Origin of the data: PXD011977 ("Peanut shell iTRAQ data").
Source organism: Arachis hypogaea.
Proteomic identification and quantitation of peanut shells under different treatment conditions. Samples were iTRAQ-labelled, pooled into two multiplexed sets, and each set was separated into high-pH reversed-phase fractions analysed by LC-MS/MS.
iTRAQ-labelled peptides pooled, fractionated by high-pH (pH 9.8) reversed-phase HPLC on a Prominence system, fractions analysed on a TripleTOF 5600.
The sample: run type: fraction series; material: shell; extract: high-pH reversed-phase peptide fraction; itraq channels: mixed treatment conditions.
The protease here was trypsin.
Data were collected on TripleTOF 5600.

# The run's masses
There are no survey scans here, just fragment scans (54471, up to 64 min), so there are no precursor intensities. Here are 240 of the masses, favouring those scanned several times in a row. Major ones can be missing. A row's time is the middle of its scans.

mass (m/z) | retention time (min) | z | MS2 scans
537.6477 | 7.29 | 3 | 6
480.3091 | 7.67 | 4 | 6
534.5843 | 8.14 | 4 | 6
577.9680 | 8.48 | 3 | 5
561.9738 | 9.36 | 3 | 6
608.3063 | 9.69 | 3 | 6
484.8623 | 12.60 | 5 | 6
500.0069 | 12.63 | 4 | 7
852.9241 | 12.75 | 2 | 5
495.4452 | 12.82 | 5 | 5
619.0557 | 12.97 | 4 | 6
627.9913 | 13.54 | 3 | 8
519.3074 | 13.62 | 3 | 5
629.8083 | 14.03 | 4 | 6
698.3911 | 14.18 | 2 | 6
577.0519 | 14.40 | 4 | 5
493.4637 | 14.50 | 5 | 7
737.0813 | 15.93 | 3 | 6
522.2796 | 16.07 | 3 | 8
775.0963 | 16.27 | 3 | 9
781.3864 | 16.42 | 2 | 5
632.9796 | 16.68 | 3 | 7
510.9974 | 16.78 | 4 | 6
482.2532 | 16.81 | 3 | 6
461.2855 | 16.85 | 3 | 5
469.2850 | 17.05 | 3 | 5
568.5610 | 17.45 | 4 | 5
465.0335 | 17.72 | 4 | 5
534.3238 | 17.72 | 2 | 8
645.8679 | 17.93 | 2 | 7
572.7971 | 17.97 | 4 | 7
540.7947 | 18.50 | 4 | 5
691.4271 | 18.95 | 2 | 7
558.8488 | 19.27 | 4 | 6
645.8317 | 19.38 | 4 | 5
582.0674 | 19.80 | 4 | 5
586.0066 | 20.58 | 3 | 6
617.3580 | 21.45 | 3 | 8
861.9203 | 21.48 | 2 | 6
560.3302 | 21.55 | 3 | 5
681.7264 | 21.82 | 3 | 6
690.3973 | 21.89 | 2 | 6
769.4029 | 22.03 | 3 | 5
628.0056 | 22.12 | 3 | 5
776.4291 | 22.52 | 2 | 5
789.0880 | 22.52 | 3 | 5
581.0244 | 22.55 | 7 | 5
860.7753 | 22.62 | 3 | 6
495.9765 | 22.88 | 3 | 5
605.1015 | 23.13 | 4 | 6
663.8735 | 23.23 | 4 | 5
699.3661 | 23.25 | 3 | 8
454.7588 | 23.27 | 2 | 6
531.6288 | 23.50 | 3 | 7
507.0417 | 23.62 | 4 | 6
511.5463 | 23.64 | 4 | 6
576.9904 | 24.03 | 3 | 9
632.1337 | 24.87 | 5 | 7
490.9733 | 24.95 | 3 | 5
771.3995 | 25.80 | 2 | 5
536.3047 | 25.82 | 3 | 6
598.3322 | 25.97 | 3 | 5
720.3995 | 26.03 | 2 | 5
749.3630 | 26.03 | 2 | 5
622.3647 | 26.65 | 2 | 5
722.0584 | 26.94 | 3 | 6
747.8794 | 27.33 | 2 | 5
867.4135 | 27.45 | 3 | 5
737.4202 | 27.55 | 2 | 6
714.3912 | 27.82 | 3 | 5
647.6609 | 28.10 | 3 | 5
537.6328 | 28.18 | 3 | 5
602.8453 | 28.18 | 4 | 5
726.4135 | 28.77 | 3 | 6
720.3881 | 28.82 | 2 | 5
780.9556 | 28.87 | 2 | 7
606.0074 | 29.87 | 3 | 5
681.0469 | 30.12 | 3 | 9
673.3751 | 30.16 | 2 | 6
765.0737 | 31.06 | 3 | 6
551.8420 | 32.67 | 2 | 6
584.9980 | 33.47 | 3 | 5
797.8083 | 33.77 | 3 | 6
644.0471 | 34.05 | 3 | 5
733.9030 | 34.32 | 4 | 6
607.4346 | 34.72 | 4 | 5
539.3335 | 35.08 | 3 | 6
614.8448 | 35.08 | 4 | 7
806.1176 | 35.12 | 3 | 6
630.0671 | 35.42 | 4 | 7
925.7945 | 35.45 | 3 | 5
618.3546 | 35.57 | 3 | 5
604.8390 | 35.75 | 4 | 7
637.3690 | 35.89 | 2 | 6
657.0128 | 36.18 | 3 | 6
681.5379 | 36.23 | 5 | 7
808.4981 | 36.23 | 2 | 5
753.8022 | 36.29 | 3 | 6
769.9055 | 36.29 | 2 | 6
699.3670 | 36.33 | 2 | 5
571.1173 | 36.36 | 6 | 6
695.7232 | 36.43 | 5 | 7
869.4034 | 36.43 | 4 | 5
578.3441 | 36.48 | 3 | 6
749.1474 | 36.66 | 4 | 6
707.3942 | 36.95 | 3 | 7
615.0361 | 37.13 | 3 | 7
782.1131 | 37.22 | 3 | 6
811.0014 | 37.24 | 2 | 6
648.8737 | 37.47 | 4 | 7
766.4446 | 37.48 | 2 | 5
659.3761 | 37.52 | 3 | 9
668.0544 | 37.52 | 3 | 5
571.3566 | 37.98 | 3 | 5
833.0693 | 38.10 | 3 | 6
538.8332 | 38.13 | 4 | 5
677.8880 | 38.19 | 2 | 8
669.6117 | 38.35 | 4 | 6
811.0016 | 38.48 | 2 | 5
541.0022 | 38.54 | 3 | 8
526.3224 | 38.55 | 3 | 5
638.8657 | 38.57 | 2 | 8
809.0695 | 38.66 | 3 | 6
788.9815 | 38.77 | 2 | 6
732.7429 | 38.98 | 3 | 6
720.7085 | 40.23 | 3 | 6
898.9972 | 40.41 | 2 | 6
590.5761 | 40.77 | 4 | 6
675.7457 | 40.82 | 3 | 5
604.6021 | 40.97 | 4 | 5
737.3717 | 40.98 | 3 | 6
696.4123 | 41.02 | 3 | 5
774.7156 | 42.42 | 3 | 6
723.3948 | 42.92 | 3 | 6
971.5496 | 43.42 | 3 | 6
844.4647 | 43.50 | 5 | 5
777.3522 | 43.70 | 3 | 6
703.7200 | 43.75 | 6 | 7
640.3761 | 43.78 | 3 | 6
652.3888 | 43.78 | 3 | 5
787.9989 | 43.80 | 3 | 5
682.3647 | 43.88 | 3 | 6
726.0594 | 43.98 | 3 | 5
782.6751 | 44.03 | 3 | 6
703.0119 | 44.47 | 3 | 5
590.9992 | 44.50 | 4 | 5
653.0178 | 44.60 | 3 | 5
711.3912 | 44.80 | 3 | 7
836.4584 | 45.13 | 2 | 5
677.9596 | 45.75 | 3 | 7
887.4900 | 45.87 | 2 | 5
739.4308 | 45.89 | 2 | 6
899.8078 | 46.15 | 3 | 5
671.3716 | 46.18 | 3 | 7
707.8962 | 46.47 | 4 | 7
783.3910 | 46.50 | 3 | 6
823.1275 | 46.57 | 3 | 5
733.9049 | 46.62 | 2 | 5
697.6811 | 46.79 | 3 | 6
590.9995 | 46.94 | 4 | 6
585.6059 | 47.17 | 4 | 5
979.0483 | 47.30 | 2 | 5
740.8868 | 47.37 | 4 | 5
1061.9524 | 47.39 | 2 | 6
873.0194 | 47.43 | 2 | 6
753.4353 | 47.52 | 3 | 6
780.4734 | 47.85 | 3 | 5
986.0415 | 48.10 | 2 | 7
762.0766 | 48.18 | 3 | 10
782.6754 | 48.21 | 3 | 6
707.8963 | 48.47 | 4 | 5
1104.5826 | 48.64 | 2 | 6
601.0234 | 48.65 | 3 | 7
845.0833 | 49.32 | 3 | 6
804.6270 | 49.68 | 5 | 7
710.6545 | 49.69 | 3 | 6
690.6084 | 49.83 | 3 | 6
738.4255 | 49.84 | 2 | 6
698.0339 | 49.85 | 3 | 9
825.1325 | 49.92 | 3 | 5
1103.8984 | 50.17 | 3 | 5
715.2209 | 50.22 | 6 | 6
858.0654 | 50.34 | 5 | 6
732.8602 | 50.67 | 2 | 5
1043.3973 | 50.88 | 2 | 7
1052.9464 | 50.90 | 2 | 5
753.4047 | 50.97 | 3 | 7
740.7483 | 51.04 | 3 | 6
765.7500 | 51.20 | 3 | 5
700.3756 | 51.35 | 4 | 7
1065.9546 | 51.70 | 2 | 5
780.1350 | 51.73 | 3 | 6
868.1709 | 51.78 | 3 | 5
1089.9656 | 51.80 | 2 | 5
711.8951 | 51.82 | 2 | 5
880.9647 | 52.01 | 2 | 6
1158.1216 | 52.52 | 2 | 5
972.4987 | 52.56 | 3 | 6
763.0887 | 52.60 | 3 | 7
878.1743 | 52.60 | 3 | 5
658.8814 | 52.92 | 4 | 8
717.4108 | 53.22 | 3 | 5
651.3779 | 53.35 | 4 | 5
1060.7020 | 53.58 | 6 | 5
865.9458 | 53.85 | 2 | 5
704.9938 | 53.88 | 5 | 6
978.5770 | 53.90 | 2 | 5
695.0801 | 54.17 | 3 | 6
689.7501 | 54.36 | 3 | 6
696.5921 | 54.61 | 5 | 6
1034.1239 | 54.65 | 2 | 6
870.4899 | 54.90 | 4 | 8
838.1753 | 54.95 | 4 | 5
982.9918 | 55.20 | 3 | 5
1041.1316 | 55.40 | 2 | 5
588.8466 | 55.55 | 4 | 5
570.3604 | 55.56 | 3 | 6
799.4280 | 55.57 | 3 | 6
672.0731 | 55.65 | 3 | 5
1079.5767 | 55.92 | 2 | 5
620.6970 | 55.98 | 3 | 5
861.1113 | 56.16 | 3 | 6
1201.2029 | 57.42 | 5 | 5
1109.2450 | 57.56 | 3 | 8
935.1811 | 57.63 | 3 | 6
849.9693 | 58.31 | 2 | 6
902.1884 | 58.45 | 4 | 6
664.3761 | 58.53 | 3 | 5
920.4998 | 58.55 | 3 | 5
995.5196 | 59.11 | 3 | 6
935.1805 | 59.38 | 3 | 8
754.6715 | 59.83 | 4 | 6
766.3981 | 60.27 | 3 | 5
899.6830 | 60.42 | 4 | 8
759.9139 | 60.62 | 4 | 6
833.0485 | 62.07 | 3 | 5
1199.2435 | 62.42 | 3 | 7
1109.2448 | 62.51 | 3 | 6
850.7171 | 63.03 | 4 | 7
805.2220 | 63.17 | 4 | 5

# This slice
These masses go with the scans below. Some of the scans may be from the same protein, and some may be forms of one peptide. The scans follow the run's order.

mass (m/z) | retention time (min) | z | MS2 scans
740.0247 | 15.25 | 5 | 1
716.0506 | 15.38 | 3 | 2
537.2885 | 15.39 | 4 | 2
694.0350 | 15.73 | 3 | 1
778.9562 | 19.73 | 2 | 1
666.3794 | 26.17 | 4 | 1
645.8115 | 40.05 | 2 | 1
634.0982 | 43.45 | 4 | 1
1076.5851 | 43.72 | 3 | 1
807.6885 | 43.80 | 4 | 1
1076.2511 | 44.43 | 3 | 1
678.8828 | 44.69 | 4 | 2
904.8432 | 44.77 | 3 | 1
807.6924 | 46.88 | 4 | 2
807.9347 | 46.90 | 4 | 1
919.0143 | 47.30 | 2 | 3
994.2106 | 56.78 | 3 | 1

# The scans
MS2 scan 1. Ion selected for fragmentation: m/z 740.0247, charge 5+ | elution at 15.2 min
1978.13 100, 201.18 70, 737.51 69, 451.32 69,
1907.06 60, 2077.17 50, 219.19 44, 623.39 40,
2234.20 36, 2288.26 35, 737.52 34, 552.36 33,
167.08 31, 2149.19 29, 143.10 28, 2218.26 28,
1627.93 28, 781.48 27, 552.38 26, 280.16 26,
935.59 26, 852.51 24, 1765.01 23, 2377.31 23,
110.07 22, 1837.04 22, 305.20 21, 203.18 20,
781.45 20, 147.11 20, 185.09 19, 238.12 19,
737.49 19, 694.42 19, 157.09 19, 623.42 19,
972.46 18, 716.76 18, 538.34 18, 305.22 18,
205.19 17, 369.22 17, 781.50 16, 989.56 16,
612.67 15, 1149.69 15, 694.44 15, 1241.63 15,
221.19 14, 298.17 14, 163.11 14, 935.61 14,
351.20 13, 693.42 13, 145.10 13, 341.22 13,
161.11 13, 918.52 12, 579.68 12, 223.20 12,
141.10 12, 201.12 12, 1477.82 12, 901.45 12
Top candidate: [iTRAQ8plex]-K[iTRAQ8plex]PTPPQQQNHAAAVASAAVAPSLASAATK[iTRAQ8plex]
Est. probability: 99%
Protein: Activator of Hsp90 ATPase AHSA1-like N-terminal domain-containing protein (Ahy_A06g026620, A0A445CL31)
Peak assignments:
m/z 110.07: imm H
m/z 280.16: int PSL-H2O
m/z 298.17: int PSL
m/z 451.32: y_1
m/z 552.38: y_2
m/z 612.67: b_11+++
m/z 693.42: b_7++
m/z 694.44: y_4
m/z 737.52: b_1
m/z 781.48: y_5
m/z 852.51: y_6
m/z 918.52: b_11++
m/z 935.61: b_3
m/z 989.56: b_13++
m/z 1149.69: y_9
m/z 1627.93: b_9
m/z 1765.01: b_10
m/z 1907.06: b_12
m/z 1978.13: b_13
m/z 2077.17: b_14
m/z 2218.26: b_16-NH3
m/z 2288.26: b_17-H2O
m/z 2377.31: b_18

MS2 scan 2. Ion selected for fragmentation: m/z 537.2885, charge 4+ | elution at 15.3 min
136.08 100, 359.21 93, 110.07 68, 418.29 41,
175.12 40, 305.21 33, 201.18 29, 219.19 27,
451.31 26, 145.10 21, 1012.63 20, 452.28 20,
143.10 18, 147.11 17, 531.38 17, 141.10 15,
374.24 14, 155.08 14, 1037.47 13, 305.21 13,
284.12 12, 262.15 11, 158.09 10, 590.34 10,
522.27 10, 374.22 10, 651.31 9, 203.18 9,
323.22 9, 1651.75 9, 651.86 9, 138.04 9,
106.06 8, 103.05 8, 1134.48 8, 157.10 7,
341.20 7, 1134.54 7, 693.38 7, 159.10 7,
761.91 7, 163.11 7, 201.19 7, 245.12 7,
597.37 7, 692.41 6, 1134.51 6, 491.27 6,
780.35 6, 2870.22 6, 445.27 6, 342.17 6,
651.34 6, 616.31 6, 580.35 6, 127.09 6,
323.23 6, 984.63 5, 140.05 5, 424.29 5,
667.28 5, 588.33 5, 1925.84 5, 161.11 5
Top candidate: [iTRAQ8plex]-FQK[iTRAQ8plex]PGEAEEEFAR
Est. probability: 99%
Protein: soluble epoxide hydrolase (Ahy_A06g027052, A0A445CMH5)
Peak assignments:
m/z 158.09: y_1-NH3
m/z 175.12: y_1
m/z 305.21: whole tag
m/z 424.29: a_1
m/z 452.28: b_1
m/z 522.27: y_4
m/z 580.35: b_2
m/z 651.31: y_5
m/z 780.35: y_6
m/z 984.63: a_3
m/z 1012.63: b_3
m/z 1037.47: y_9
m/z 1134.51: y_10

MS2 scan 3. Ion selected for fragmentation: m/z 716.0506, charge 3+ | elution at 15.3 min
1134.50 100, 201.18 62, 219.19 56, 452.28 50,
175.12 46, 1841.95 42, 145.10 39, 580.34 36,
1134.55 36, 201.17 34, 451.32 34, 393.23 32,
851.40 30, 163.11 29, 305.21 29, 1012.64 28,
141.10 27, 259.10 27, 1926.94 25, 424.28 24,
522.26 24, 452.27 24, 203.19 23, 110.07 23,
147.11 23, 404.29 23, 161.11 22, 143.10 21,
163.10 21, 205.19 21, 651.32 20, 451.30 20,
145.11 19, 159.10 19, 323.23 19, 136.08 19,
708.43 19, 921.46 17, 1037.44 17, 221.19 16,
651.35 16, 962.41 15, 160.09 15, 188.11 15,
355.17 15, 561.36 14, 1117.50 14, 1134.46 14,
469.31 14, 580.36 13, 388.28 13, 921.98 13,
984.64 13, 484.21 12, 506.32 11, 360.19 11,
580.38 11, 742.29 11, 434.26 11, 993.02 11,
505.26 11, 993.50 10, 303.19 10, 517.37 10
Same neutral mass as scan 2, in a different charge state and at about the same time. Recurring here: that scan's b_1, b_2, b_3, y_1, y_4, y_5 and y_10.
Top candidate: [iTRAQ8plex]-FQK[iTRAQ8plex]PGEAEEEFAR
Est. probability: 99%
Protein: soluble epoxide hydrolase (Ahy_A06g027052, A0A445CMH5)
Peak assignments:
m/z 175.12: y_1
m/z 393.23: y_3
m/z 424.28: a_1
m/z 452.28: b_1
m/z 522.26: y_4
m/z 580.34: b_2
m/z 651.32: y_5
m/z 851.40: y_7
m/z 962.41: y_8-H2O
m/z 984.64: a_3
m/z 1012.64: b_3
m/z 1037.44: y_9
m/z 1117.50: y_10-NH3
m/z 1134.50: y_10

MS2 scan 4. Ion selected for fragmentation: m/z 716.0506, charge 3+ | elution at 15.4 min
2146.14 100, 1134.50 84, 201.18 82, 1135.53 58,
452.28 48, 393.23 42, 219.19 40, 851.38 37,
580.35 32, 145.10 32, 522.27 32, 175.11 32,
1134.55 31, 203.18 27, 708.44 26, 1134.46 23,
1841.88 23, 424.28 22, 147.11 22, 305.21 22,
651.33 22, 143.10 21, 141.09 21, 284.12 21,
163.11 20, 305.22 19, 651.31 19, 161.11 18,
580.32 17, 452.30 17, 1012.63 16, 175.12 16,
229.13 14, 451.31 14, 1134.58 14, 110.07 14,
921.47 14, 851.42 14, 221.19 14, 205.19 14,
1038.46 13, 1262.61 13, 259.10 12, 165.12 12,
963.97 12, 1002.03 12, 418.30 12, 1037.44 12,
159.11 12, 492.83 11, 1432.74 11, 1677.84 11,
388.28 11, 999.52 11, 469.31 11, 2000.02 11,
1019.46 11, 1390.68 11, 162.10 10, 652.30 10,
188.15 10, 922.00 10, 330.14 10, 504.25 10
Same precursor as scan 3 and at about the same time. Recurring here: that scan's b_2, b_3, y_3, y_4, y_5, y_7, y_9 and y_10.
Top candidate: [iTRAQ8plex]-FQK[iTRAQ8plex]PGEAEEEFAR
Est. probability: 99%
Protein: soluble epoxide hydrolase (Ahy_A06g027052, A0A445CMH5)
Peak assignments:
m/z 229.13: y_2-NH3
m/z 284.12: int PGE
m/z 393.23: y_3
m/z 424.28: a_1
m/z 452.28: b_1
m/z 504.25: y_4-H2O
m/z 522.27: y_4
m/z 580.35: b_2
m/z 651.31: y_5
m/z 851.38: y_7
m/z 1012.63: b_3
m/z 1019.46: y_9-H2O
m/z 1037.44: y_9
m/z 1134.50: y_10
m/z 1677.84: y_12-NH3
m/z 2146.14: prec

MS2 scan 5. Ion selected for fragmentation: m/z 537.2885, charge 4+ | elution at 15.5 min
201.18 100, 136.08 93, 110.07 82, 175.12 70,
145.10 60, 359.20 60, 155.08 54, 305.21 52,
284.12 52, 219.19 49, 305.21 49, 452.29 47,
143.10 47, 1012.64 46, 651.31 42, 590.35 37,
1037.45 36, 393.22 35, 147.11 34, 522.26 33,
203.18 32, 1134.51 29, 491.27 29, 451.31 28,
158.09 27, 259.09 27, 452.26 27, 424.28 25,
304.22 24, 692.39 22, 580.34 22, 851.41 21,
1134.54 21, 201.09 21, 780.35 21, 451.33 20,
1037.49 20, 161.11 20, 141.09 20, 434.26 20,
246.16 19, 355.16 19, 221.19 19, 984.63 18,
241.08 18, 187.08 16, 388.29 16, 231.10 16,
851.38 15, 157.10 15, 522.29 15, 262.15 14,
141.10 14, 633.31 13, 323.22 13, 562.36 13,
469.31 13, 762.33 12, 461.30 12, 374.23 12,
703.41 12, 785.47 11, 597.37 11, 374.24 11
The same precursor as scan 2 and at about the same time. The peaks in common include scan 2's b_2, b_3, y_1, y_4, y_5, y_6, y_9 and y_10.
Top candidate: [iTRAQ8plex]-FQK[iTRAQ8plex]PGEAEEEFAR
Est. probability: 99%
Protein: soluble epoxide hydrolase (Ahy_A06g027052, A0A445CMH5)
Peak assignments:
m/z 158.09: y_1-NH3
m/z 175.12: y_1
m/z 246.16: y_2
m/z 284.12: int PGE
m/z 305.21: whole tag
m/z 393.22: y_3
m/z 424.28: a_1
m/z 452.29: b_1
m/z 522.26: y_4
m/z 580.34: b_2
m/z 633.31: y_5-H2O
m/z 651.31: y_5
m/z 762.33: y_6-H2O
m/z 780.35: y_6
m/z 851.38: y_7
m/z 984.63: a_3
m/z 1012.64: b_3
m/z 1037.45: y_9
m/z 1134.51: y_10

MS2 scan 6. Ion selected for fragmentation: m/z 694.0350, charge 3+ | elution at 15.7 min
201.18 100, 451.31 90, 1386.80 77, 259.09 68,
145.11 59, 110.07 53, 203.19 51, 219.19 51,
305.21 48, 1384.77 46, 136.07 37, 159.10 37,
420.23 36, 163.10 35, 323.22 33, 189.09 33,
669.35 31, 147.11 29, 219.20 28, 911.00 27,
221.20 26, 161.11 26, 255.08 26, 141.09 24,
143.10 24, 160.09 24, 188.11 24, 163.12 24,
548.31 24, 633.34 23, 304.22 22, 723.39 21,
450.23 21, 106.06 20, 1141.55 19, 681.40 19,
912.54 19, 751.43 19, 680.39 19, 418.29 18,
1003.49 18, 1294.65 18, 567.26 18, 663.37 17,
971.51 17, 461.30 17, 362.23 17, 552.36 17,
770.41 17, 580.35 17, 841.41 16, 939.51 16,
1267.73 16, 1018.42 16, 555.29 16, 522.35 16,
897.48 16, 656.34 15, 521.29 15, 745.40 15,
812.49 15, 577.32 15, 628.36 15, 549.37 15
Top candidate: [iTRAQ8plex]-DVNHELESTWNK[iTRAQ8plex]
Est. probability: 90%
Protein: non-specific serine/threonine protein kinase (Ahy_B08g093332, A0A444Y5W2)
Peak assignments:
m/z 110.07: imm H
m/z 305.21: whole tag
m/z 420.23: b_1
m/z 450.23: b_5++
m/z 451.31: y_1
m/z 633.34: b_3
m/z 656.34: b_9-H2O++
m/z 751.43: y_3
m/z 770.41: b_4
m/z 939.51: y_5
m/z 1141.55: b_7

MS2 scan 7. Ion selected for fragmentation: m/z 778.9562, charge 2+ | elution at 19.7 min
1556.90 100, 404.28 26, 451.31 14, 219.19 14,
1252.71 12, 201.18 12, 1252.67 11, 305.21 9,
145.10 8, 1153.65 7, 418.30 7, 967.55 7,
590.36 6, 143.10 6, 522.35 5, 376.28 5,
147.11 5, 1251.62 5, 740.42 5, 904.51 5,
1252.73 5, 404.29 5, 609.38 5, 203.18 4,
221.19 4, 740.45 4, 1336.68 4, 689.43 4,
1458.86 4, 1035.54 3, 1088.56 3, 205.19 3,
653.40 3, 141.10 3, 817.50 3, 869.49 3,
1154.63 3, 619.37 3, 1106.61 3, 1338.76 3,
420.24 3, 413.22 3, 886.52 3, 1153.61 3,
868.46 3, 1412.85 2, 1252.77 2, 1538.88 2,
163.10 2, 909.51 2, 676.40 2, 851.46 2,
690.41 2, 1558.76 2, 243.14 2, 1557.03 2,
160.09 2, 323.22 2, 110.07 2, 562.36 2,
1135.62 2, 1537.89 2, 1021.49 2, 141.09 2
Top candidate: [iTRAQ8plex]-VWVQSMAK[iTRAQ8plex]
Est. probability: 99%
Protein: Activator of Hsp90 ATPase AHSA1-like N-terminal domain-containing protein (Ahy_A06g026620, A0A445CL31)
Peak assignments:
m/z 305.21: whole tag
m/z 376.28: a_1
m/z 404.28: b_1
m/z 451.31: y_1
m/z 522.35: y_2
m/z 562.36: a_2
m/z 590.36: b_2
m/z 653.40: y_3
m/z 689.43: b_3
m/z 740.42: y_4
m/z 817.50: b_4
m/z 851.46: y_5-NH3
m/z 886.52: b_5-H2O
m/z 904.51: b_5
m/z 967.55: y_6
m/z 1035.54: b_6
m/z 1106.61: b_7
m/z 1135.62: y_7-H2O
m/z 1153.65: y_7
m/z 1556.90: prec

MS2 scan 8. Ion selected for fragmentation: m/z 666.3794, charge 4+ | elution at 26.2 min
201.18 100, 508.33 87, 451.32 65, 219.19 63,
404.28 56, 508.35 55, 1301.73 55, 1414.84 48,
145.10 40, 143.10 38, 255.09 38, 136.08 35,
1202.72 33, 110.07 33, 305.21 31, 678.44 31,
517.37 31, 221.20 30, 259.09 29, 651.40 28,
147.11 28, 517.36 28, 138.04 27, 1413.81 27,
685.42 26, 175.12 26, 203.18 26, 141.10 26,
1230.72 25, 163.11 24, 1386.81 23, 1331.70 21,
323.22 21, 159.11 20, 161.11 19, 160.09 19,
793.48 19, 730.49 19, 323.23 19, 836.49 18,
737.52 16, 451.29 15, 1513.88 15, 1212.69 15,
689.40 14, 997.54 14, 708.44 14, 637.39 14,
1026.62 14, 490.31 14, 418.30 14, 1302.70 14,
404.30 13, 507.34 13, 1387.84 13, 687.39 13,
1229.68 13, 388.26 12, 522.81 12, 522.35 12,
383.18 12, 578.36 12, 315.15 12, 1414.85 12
Top candidate: [iTRAQ8plex]-K[iTRAQ8plex]YGSWALVTGPTDGIGK[iTRAQ8plex]
Est. probability: 90%
Protein: Very-long-chain 3-oxoacyl-CoA reductase (Ahy_B10g101737, A0A444X096)
Peak assignments:
m/z 136.08: imm Y
m/z 305.21: whole tag
m/z 451.32: y_1
m/z 522.81: b_4++
m/z 678.44: y_4
m/z 737.52: b_1
m/z 793.48: y_5
m/z 836.49: b_10++
m/z 1026.62: b_4-H2O
m/z 1202.72: a_5
m/z 1212.69: b_5-H2O
m/z 1230.72: b_5
m/z 1301.73: b_6
m/z 1414.84: b_7
m/z 1513.88: b_8

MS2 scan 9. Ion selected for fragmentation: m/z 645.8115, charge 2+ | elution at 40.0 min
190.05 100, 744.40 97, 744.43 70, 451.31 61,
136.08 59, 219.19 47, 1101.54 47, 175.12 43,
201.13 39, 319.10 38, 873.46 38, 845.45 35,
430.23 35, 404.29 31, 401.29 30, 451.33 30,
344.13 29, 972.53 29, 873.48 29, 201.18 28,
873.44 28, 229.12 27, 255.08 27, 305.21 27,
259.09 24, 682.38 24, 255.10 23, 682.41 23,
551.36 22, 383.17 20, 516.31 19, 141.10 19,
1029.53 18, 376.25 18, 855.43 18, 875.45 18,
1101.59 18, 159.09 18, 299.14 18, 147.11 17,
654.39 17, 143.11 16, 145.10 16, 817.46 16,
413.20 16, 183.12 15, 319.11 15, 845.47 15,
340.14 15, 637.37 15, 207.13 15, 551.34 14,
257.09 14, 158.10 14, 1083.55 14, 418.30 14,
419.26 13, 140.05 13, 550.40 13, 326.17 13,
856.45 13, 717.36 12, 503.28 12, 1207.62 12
Top candidate: [Acetyl]-M[Oxidation]EVEPMDLLR
Est. probability: 99%
Protein: Ubiquitin carboxyl-terminal hydrolase (Ahy_A08g040170, A0A445BYR5)
Peak assignments:
m/z 158.10: y_1-NH3
m/z 175.12: y_1
m/z 190.05: b_1
m/z 255.10: b_2-CH4SO
m/z 319.10: b_2
m/z 326.17: int VEP
m/z 401.29: y_3
m/z 516.31: y_4
m/z 744.40: y_6
m/z 855.43: y_7-H2O
m/z 873.46: y_7
m/z 972.53: y_8
m/z 1083.55: y_9-H2O
m/z 1101.54: y_9

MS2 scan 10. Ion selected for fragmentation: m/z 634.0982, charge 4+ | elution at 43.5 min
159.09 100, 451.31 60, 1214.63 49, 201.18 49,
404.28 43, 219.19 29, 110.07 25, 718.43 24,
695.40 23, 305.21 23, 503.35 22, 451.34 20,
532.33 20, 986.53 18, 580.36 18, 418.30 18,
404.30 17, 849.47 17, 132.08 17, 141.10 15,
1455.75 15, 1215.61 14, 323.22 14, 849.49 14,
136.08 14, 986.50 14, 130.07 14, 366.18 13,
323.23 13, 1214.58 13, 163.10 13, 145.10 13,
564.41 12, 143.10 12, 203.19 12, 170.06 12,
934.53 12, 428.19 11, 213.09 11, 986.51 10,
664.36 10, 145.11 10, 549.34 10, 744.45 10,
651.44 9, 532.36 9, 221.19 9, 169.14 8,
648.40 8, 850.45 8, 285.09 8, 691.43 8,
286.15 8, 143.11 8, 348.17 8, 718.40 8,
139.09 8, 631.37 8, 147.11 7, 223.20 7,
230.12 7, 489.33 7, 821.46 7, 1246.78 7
Top candidate: unknown

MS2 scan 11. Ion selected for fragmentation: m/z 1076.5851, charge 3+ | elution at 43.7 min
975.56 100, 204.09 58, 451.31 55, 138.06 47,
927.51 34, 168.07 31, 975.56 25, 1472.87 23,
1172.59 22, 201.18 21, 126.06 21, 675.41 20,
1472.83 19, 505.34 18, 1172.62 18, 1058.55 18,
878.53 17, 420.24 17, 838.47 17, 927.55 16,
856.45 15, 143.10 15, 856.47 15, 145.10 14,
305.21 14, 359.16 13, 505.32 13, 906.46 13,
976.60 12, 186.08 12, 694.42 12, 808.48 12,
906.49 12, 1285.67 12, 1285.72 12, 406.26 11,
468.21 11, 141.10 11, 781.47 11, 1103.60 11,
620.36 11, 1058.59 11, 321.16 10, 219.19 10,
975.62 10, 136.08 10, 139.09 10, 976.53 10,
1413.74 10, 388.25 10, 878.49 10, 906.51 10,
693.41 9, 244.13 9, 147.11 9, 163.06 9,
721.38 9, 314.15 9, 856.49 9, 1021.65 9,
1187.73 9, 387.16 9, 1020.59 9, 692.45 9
Top candidate: [iTRAQ8plex]-TVSTYAMNLQQLDN[Deamidated]GVVIPPSGWK[iTRAQ8plex]
Est. probability: 45%
Lower-ranked matches: [iTRAQ8plex]-TVSTYAMNLQQLDNGVVIPPSGWK[iTRAQ8plex] isolated at M+1 (40%)
Protein: Ubiquitin carboxyl-terminal hydrolase (Ahy_A08g040170, A0A445BYR5)
Peak assignments for the leading candidate:
m/z 136.08: imm Y
m/z 305.21: whole tag
m/z 406.26: b_1
m/z 451.31: y_1
m/z 505.34: b_2
m/z 620.36: y_2-NH3
m/z 675.41: b_4-H2O
m/z 693.41: b_4
m/z 694.42: y_3
m/z 838.47: b_5-H2O
m/z 856.47: b_5
m/z 878.49: y_5
m/z 927.51: b_6
m/z 975.56: y_6
m/z 1058.55: b_7
m/z 1172.59: b_8
m/z 1285.67: b_9
m/z 1413.74: b_10

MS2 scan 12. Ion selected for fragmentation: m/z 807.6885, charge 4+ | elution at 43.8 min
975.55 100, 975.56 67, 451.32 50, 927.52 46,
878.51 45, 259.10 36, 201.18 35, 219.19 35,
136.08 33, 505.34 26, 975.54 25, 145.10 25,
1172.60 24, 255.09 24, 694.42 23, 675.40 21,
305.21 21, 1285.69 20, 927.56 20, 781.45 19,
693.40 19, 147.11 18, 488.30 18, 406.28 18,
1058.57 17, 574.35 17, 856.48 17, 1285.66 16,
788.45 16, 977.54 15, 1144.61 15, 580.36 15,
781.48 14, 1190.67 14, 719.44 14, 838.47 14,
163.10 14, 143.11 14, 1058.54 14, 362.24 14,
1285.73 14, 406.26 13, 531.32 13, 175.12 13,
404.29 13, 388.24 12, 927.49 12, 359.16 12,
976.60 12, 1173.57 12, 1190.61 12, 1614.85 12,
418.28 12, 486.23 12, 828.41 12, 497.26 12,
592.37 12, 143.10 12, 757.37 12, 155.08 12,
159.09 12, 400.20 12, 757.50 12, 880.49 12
Top candidate: [iTRAQ8plex]-TVSTYAMNLQQLDN[Deamidated]GVVIPPSGWK[iTRAQ8plex]
Est. probability: 65%
Lower-ranked matches: [iTRAQ8plex]-TVSTYAMNLQQLDNGVVIPPSGWK[iTRAQ8plex] isolated at M+1 (15%)
Protein: Ubiquitin carboxyl-terminal hydrolase (Ahy_A08g040170, A0A445BYR5)
Peak assignments for the leading candidate:
m/z 136.08: imm Y
m/z 159.09: imm W
m/z 406.26: b_1
m/z 451.32: y_1
m/z 505.34: b_2
m/z 574.35: b_3-H2O
m/z 592.37: b_3
m/z 675.40: b_4-H2O
m/z 693.40: b_4
m/z 694.42: y_3
m/z 781.45: y_4
m/z 838.47: b_5-H2O
m/z 856.48: b_5
m/z 878.51: y_5
m/z 927.52: b_6
m/z 975.56: y_6
m/z 1058.54: b_7
m/z 1144.61: a_8
m/z 1172.60: b_8
m/z 1285.69: b_9

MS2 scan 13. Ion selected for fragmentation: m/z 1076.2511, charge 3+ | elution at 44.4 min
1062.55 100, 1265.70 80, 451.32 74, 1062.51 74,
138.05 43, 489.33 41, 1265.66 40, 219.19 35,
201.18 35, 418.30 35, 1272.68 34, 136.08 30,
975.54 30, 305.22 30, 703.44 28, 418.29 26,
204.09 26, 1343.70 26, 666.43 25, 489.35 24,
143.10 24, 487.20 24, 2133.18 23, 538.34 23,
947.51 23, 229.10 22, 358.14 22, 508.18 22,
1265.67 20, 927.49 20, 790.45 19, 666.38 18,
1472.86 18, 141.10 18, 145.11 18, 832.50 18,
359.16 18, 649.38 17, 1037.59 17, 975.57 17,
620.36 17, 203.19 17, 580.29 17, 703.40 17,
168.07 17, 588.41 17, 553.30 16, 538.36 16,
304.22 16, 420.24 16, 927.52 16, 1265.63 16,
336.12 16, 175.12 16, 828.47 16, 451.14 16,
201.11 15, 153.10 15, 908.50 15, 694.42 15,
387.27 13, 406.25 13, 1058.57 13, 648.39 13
Top candidate: [iTRAQ8plex]-TVSTYAMNLQQLDNGVVIPPSGWK[iTRAQ8plex]
Est. probability: 50%
Protein: Ubiquitin carboxyl-terminal hydrolase (Ahy_A08g040170, A0A445BYR5), if the peptide is right
Peak assignments:
m/z 136.08: imm Y
m/z 305.22: whole tag
m/z 406.25: b_1
m/z 451.32: y_1
m/z 620.36: y_2-NH3
m/z 694.42: y_3
m/z 927.52: b_6
m/z 975.57: y_6
m/z 1058.57: b_7

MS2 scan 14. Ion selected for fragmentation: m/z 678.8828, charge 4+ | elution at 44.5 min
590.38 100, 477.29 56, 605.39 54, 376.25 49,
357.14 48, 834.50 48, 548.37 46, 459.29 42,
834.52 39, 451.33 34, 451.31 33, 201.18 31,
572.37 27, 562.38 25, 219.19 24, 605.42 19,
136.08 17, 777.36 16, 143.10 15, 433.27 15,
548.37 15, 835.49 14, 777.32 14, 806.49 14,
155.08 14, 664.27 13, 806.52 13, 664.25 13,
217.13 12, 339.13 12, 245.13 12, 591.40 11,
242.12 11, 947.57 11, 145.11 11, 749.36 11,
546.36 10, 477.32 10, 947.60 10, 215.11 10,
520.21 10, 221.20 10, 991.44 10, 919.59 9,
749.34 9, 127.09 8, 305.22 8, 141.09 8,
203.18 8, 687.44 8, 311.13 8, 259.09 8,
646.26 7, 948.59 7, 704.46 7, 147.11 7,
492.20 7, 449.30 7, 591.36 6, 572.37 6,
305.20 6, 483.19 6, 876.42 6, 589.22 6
Top candidate: [iTRAQ8plex]-ATLPFIPGSDYSGIVDAVGPK[iTRAQ8plex]
Est. probability: 99%
Protein: Enoyl reductase (ER) domain-containing protein (Ahy_A10g048848, A0A445B632)
Peak assignments:
m/z 127.09: int PG-CO
m/z 136.08: imm Y
m/z 155.08: int PG
m/z 217.13: int PF-CO
m/z 245.13: int PF
m/z 357.14: int PGSD
m/z 376.25: b_1
m/z 449.30: a_2
m/z 451.33: y_1
m/z 459.29: b_2-H2O
m/z 477.29: b_2
m/z 548.37: y_2
m/z 562.38: a_3
m/z 572.37: b_3-H2O
m/z 590.38: b_3
m/z 605.39: y_3
m/z 687.44: b_4
m/z 704.46: y_4
m/z 834.50: b_5
m/z 919.59: a_6
m/z 947.60: b_6

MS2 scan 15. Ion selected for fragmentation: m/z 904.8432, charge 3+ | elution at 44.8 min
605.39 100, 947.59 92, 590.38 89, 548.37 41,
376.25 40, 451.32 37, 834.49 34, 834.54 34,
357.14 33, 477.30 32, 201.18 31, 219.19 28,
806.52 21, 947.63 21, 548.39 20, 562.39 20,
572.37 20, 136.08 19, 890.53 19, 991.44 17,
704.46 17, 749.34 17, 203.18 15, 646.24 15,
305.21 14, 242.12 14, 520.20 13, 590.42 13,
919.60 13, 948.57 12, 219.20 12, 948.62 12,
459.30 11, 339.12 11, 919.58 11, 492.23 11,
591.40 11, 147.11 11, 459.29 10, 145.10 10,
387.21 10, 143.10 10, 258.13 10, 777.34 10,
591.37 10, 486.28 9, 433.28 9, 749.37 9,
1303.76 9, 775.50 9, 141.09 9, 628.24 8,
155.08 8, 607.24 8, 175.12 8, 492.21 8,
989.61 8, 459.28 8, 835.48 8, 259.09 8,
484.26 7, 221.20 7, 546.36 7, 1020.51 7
Same neutral mass as scan 14, at another charge and at about the same time. The peaks in common include that scan's b_2, b_3, b_5, b_6, y_1, y_2, y_3 and y_4.
Top candidate: [iTRAQ8plex]-ATLPFIPGSDYSGIVDAVGPK[iTRAQ8plex]
Est. probability: 99%
Protein: Enoyl reductase (ER) domain-containing protein (Ahy_A10g048848, A0A445B632)
Peak assignments:
m/z 136.08: imm Y
m/z 305.21: whole tag
m/z 376.25: b_1
m/z 451.32: y_1
m/z 459.29: b_2-H2O
m/z 477.30: b_2
m/z 520.20: int PGSDY
m/z 548.37: y_2
m/z 562.39: a_3
m/z 572.37: b_3-H2O
m/z 590.38: b_3
m/z 605.39: y_3
m/z 607.24: int PGSDYS
m/z 704.46: y_4
m/z 775.50: y_5
m/z 834.49: b_5
m/z 890.53: y_6
m/z 919.60: a_6
m/z 947.59: b_6
m/z 989.61: y_7

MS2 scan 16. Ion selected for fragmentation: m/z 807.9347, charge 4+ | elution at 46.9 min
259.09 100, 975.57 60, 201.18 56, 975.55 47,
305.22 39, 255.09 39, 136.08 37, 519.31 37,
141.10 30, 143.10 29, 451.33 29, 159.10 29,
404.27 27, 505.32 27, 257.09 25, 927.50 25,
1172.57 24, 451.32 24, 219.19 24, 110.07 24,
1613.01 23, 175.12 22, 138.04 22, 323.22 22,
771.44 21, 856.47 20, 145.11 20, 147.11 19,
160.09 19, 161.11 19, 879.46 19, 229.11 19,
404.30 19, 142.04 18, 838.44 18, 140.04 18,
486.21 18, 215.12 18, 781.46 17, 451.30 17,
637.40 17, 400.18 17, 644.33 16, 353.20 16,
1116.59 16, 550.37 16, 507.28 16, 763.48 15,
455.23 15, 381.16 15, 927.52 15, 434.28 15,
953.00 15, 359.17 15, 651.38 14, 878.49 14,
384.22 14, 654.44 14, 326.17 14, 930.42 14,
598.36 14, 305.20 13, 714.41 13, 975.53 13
Top candidate: [iTRAQ8plex]-TVSTYAMNLQQLDN[Deamidated]GVVIPPSGWK[iTRAQ8plex] isolated at M+1
Est. probability: 55%
Lower-ranked matches: [iTRAQ8plex]-TVSTYAMNLQQ[Deamidated]LDN[Deamidated]GVVIPPSGWK[iTRAQ8plex] (10%); [iTRAQ8plex]-TVSTYAMNLQ[Deamidated]QLDN[Deamidated]GVVIPPSGWK[iTRAQ8plex] (10%); [iTRAQ8plex]-TVSTYAMN[Deamidated]LQQLDN[Deamidated]GVVIPPSGWK[iTRAQ8plex] (5%)
Protein: Ubiquitin carboxyl-terminal hydrolase (Ahy_A08g040170, A0A445BYR5)
Peak assignments for the leading candidate:
m/z 136.08: imm Y
m/z 451.32: y_1
m/z 505.32: b_2
m/z 637.40: y_2
m/z 781.46: y_4
m/z 856.47: b_5
m/z 878.49: y_5
m/z 927.52: b_6
m/z 975.55: y_6
m/z 1172.57: b_8

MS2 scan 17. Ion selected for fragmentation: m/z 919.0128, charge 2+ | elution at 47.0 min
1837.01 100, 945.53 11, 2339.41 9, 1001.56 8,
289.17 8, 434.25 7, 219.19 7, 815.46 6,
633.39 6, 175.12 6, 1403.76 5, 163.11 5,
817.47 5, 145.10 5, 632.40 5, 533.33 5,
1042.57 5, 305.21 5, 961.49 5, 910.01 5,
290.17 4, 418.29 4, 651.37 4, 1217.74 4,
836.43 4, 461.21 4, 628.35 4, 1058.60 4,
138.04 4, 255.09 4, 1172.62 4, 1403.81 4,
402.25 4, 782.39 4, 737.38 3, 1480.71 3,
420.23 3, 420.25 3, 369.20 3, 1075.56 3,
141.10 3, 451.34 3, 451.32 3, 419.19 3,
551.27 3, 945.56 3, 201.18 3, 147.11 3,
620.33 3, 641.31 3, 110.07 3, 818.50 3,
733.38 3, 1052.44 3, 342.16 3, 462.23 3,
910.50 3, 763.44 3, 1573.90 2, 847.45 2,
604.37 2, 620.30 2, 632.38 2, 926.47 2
Top candidate: [iTRAQ8plex]-EGEINNLLTFGIGR
Est. probability: 90%
Protein: Cytochrome P450 (Ahy_B05g079634, A0A444ZAK4)
Peak assignments:
m/z 175.12: y_1
m/z 305.21: whole tag
m/z 434.25: b_1
m/z 763.44: y_7
m/z 910.01: prec-H2O++
m/z 910.50: prec-NH3++
m/z 961.49: b_6
m/z 1403.76: y_13
m/z 1837.01: prec

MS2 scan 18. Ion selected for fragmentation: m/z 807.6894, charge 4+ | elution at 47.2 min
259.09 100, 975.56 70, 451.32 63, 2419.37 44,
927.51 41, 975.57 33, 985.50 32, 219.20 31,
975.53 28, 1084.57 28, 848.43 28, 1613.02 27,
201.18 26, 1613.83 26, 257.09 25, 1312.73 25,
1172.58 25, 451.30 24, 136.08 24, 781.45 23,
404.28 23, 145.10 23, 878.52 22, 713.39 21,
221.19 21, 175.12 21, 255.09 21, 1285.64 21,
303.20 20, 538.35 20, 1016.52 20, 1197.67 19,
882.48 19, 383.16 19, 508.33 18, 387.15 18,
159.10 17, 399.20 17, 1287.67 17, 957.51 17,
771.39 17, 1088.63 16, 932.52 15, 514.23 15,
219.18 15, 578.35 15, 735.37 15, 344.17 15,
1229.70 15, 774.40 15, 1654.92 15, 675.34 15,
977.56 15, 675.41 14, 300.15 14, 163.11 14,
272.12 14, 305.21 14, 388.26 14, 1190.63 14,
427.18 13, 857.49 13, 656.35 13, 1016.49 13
Top candidate: [iTRAQ8plex]-TVSTYAMNLQQLDN[Deamidated]GVVIPPSGWK[iTRAQ8plex]
Est. probability: 60%
Lower-ranked matches: [iTRAQ8plex]-TVSTYAMNLQQLDNGVVIPPSGWK[iTRAQ8plex] isolated at M+1 (25%)
Protein: Ubiquitin carboxyl-terminal hydrolase (Ahy_A08g040170, A0A445BYR5)
Peak assignments for the leading candidate:
m/z 136.08: imm Y
m/z 305.21: whole tag
m/z 387.15: int DN[Deamidated]GV
m/z 451.32: y_1
m/z 675.41: b_4-H2O
m/z 781.45: y_4
m/z 878.52: y_5
m/z 927.51: b_6
m/z 975.56: y_6
m/z 1088.63: y_7
m/z 1172.58: b_8

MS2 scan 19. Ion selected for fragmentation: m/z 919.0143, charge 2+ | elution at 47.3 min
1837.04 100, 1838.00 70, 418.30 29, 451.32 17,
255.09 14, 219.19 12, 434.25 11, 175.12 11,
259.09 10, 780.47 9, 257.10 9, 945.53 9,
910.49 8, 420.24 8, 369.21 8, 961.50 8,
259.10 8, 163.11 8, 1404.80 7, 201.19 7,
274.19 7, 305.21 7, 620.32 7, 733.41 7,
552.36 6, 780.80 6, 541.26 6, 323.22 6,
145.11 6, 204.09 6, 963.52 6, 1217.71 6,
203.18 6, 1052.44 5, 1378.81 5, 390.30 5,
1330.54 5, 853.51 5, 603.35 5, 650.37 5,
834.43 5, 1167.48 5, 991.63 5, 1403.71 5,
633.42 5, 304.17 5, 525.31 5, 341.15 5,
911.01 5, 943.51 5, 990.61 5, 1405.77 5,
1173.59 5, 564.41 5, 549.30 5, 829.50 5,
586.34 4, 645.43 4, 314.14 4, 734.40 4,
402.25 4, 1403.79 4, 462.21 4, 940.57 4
Same precursor as scan 17 and at about the same time. Shared peaks include scan 17's b_1, b_6 and y_1.
Top candidate: [iTRAQ8plex]-EGEINNLLTFGIGR
Est. probability: 90%
Protein: Cytochrome P450 (Ahy_B05g079634, A0A444ZAK4)
Peak assignments:
m/z 175.12: y_1
m/z 305.21: whole tag
m/z 402.25: y_4
m/z 434.25: b_1
m/z 620.32: b_3
m/z 650.37: y_6
m/z 733.41: b_4
m/z 910.49: prec-NH3++
m/z 961.50: b_6
m/z 1217.71: y_11
m/z 1403.79: y_13

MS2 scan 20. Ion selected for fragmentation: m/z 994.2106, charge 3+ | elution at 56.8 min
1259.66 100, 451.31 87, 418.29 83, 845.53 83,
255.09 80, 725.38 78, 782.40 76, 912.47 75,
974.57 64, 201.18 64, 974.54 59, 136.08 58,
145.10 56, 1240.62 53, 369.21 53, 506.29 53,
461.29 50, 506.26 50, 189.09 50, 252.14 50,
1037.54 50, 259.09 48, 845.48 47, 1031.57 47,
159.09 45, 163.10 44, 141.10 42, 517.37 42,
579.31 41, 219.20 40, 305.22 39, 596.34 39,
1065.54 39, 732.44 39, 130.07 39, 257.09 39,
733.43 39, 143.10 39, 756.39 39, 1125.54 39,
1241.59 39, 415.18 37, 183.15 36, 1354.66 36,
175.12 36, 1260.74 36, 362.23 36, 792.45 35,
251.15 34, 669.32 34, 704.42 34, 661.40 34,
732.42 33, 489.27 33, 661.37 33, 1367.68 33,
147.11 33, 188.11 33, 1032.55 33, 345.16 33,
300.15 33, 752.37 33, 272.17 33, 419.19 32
Top candidate: [iTRAQ8plex]-IQDAIEGLDVGVLINNVGVSYPYAR isolated at M+1
Est. probability: 55%
Protein: Very-long-chain 3-oxoacyl-CoA reductase (Ahy_B10g101737, A0A444X096), if the peptide is right
Peak assignments:
m/z 136.08: imm Y
m/z 418.29: b_1
m/z 506.26: y_9++
m/z 704.42: a_4
m/z 732.42: b_4
m/z 733.43: b_4 isotope
m/z 912.47: y_8
m/z 974.54: b_6
m/z 1031.57: b_7
m/z 1259.66: b_9

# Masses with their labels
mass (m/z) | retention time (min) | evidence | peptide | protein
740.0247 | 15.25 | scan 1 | [iTRAQ8plex]-K[iTRAQ8plex]PTPPQQQNHAAAVASAAVAPSLASAATK[iTRAQ8plex] | Activator of Hsp90 ATPase AHSA1-like N-terminal domain-containing protein (A0A445CL31)
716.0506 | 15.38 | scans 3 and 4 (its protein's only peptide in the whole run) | [iTRAQ8plex]-FQK[iTRAQ8plex]PGEAEEEFAR | soluble epoxide hydrolase (A0A445CMH5) (rests on one peptide)
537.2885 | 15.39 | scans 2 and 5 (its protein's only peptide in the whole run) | [iTRAQ8plex]-FQK[iTRAQ8plex]PGEAEEEFAR | soluble epoxide hydrolase (A0A445CMH5) (rests on one peptide)
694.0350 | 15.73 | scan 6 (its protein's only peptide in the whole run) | [iTRAQ8plex]-DVNHELESTWNK[iTRAQ8plex] | non-specific serine/threonine protein kinase (A0A444Y5W2) (rests on one peptide)
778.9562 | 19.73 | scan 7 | [iTRAQ8plex]-VWVQSMAK[iTRAQ8plex] | Activator of Hsp90 ATPase AHSA1-like N-terminal domain-containing protein (A0A445CL31)
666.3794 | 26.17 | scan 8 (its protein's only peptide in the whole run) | [iTRAQ8plex]-K[iTRAQ8plex]YGSWALVTGPTDGIGK[iTRAQ8plex] | Very-long-chain 3-oxoacyl-CoA reductase (A0A444X096) (rests on one peptide)
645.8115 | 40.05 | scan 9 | [Acetyl]-M[Oxidation]EVEPMDLLR | Ubiquitin carboxyl-terminal hydrolase (A0A445BYR5)
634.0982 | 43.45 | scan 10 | unassigned | -
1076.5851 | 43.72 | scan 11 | [iTRAQ8plex]-TVSTYAMNLQQLDN[Deamidated]GVVIPPSGWK[iTRAQ8plex] (uncertain) | Ubiquitin carboxyl-terminal hydrolase (A0A445BYR5)
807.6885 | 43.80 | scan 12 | [iTRAQ8plex]-TVSTYAMNLQQLDN[Deamidated]GVVIPPSGWK[iTRAQ8plex] (uncertain) | Ubiquitin carboxyl-terminal hydrolase (A0A445BYR5)
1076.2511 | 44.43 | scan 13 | [iTRAQ8plex]-TVSTYAMNLQQLDNGVVIPPSGWK[iTRAQ8plex] (uncertain) | Ubiquitin carboxyl-terminal hydrolase (A0A445BYR5), if the peptide is right
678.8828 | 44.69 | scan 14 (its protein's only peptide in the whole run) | [iTRAQ8plex]-ATLPFIPGSDYSGIVDAVGPK[iTRAQ8plex] | Enoyl reductase (ER) domain-containing protein (A0A445B632) (rests on one peptide)
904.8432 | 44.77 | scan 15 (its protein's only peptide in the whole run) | [iTRAQ8plex]-ATLPFIPGSDYSGIVDAVGPK[iTRAQ8plex] | Enoyl reductase (ER) domain-containing protein (A0A445B632) (rests on one peptide)
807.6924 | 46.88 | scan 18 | [iTRAQ8plex]-TVSTYAMNLQQLDN[Deamidated]GVVIPPSGWK[iTRAQ8plex] (uncertain) | Ubiquitin carboxyl-terminal hydrolase (A0A445BYR5)
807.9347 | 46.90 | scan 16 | [iTRAQ8plex]-TVSTYAMNLQQLDN[Deamidated]GVVIPPSGWK[iTRAQ8plex] isolated at M+1 (modification uncertain) | Ubiquitin carboxyl-terminal hydrolase (A0A445BYR5)
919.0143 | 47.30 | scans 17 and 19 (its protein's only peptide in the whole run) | [iTRAQ8plex]-EGEINNLLTFGIGR | Cytochrome P450 (A0A444ZAK4) (rests on one peptide)
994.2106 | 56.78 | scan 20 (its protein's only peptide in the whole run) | [iTRAQ8plex]-IQDAIEGLDVGVLINNVGVSYPYAR isolated at M+1 (uncertain) | Very-long-chain 3-oxoacyl-CoA reductase (A0A444X096), if the peptide is right (rests on one peptide)

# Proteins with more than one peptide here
- Scans 1 and 7: 2 peptides of Activator of Hsp90 ATPase AHSA1-like N-terminal domain-containing protein (Ahy_A06g026620, A0A445CL31). These scans cover residues 158-165 and 177-205 of its 359 residues.
- Scans 9, 11, 12, 16 and 18: 2 peptides of Ubiquitin carboxyl-terminal hydrolase (Ahy_A08g040170, A0A445BYR5). These scans cover residues 2-11 and 162-185 of its 810 residues. Scan 13 may belong here too.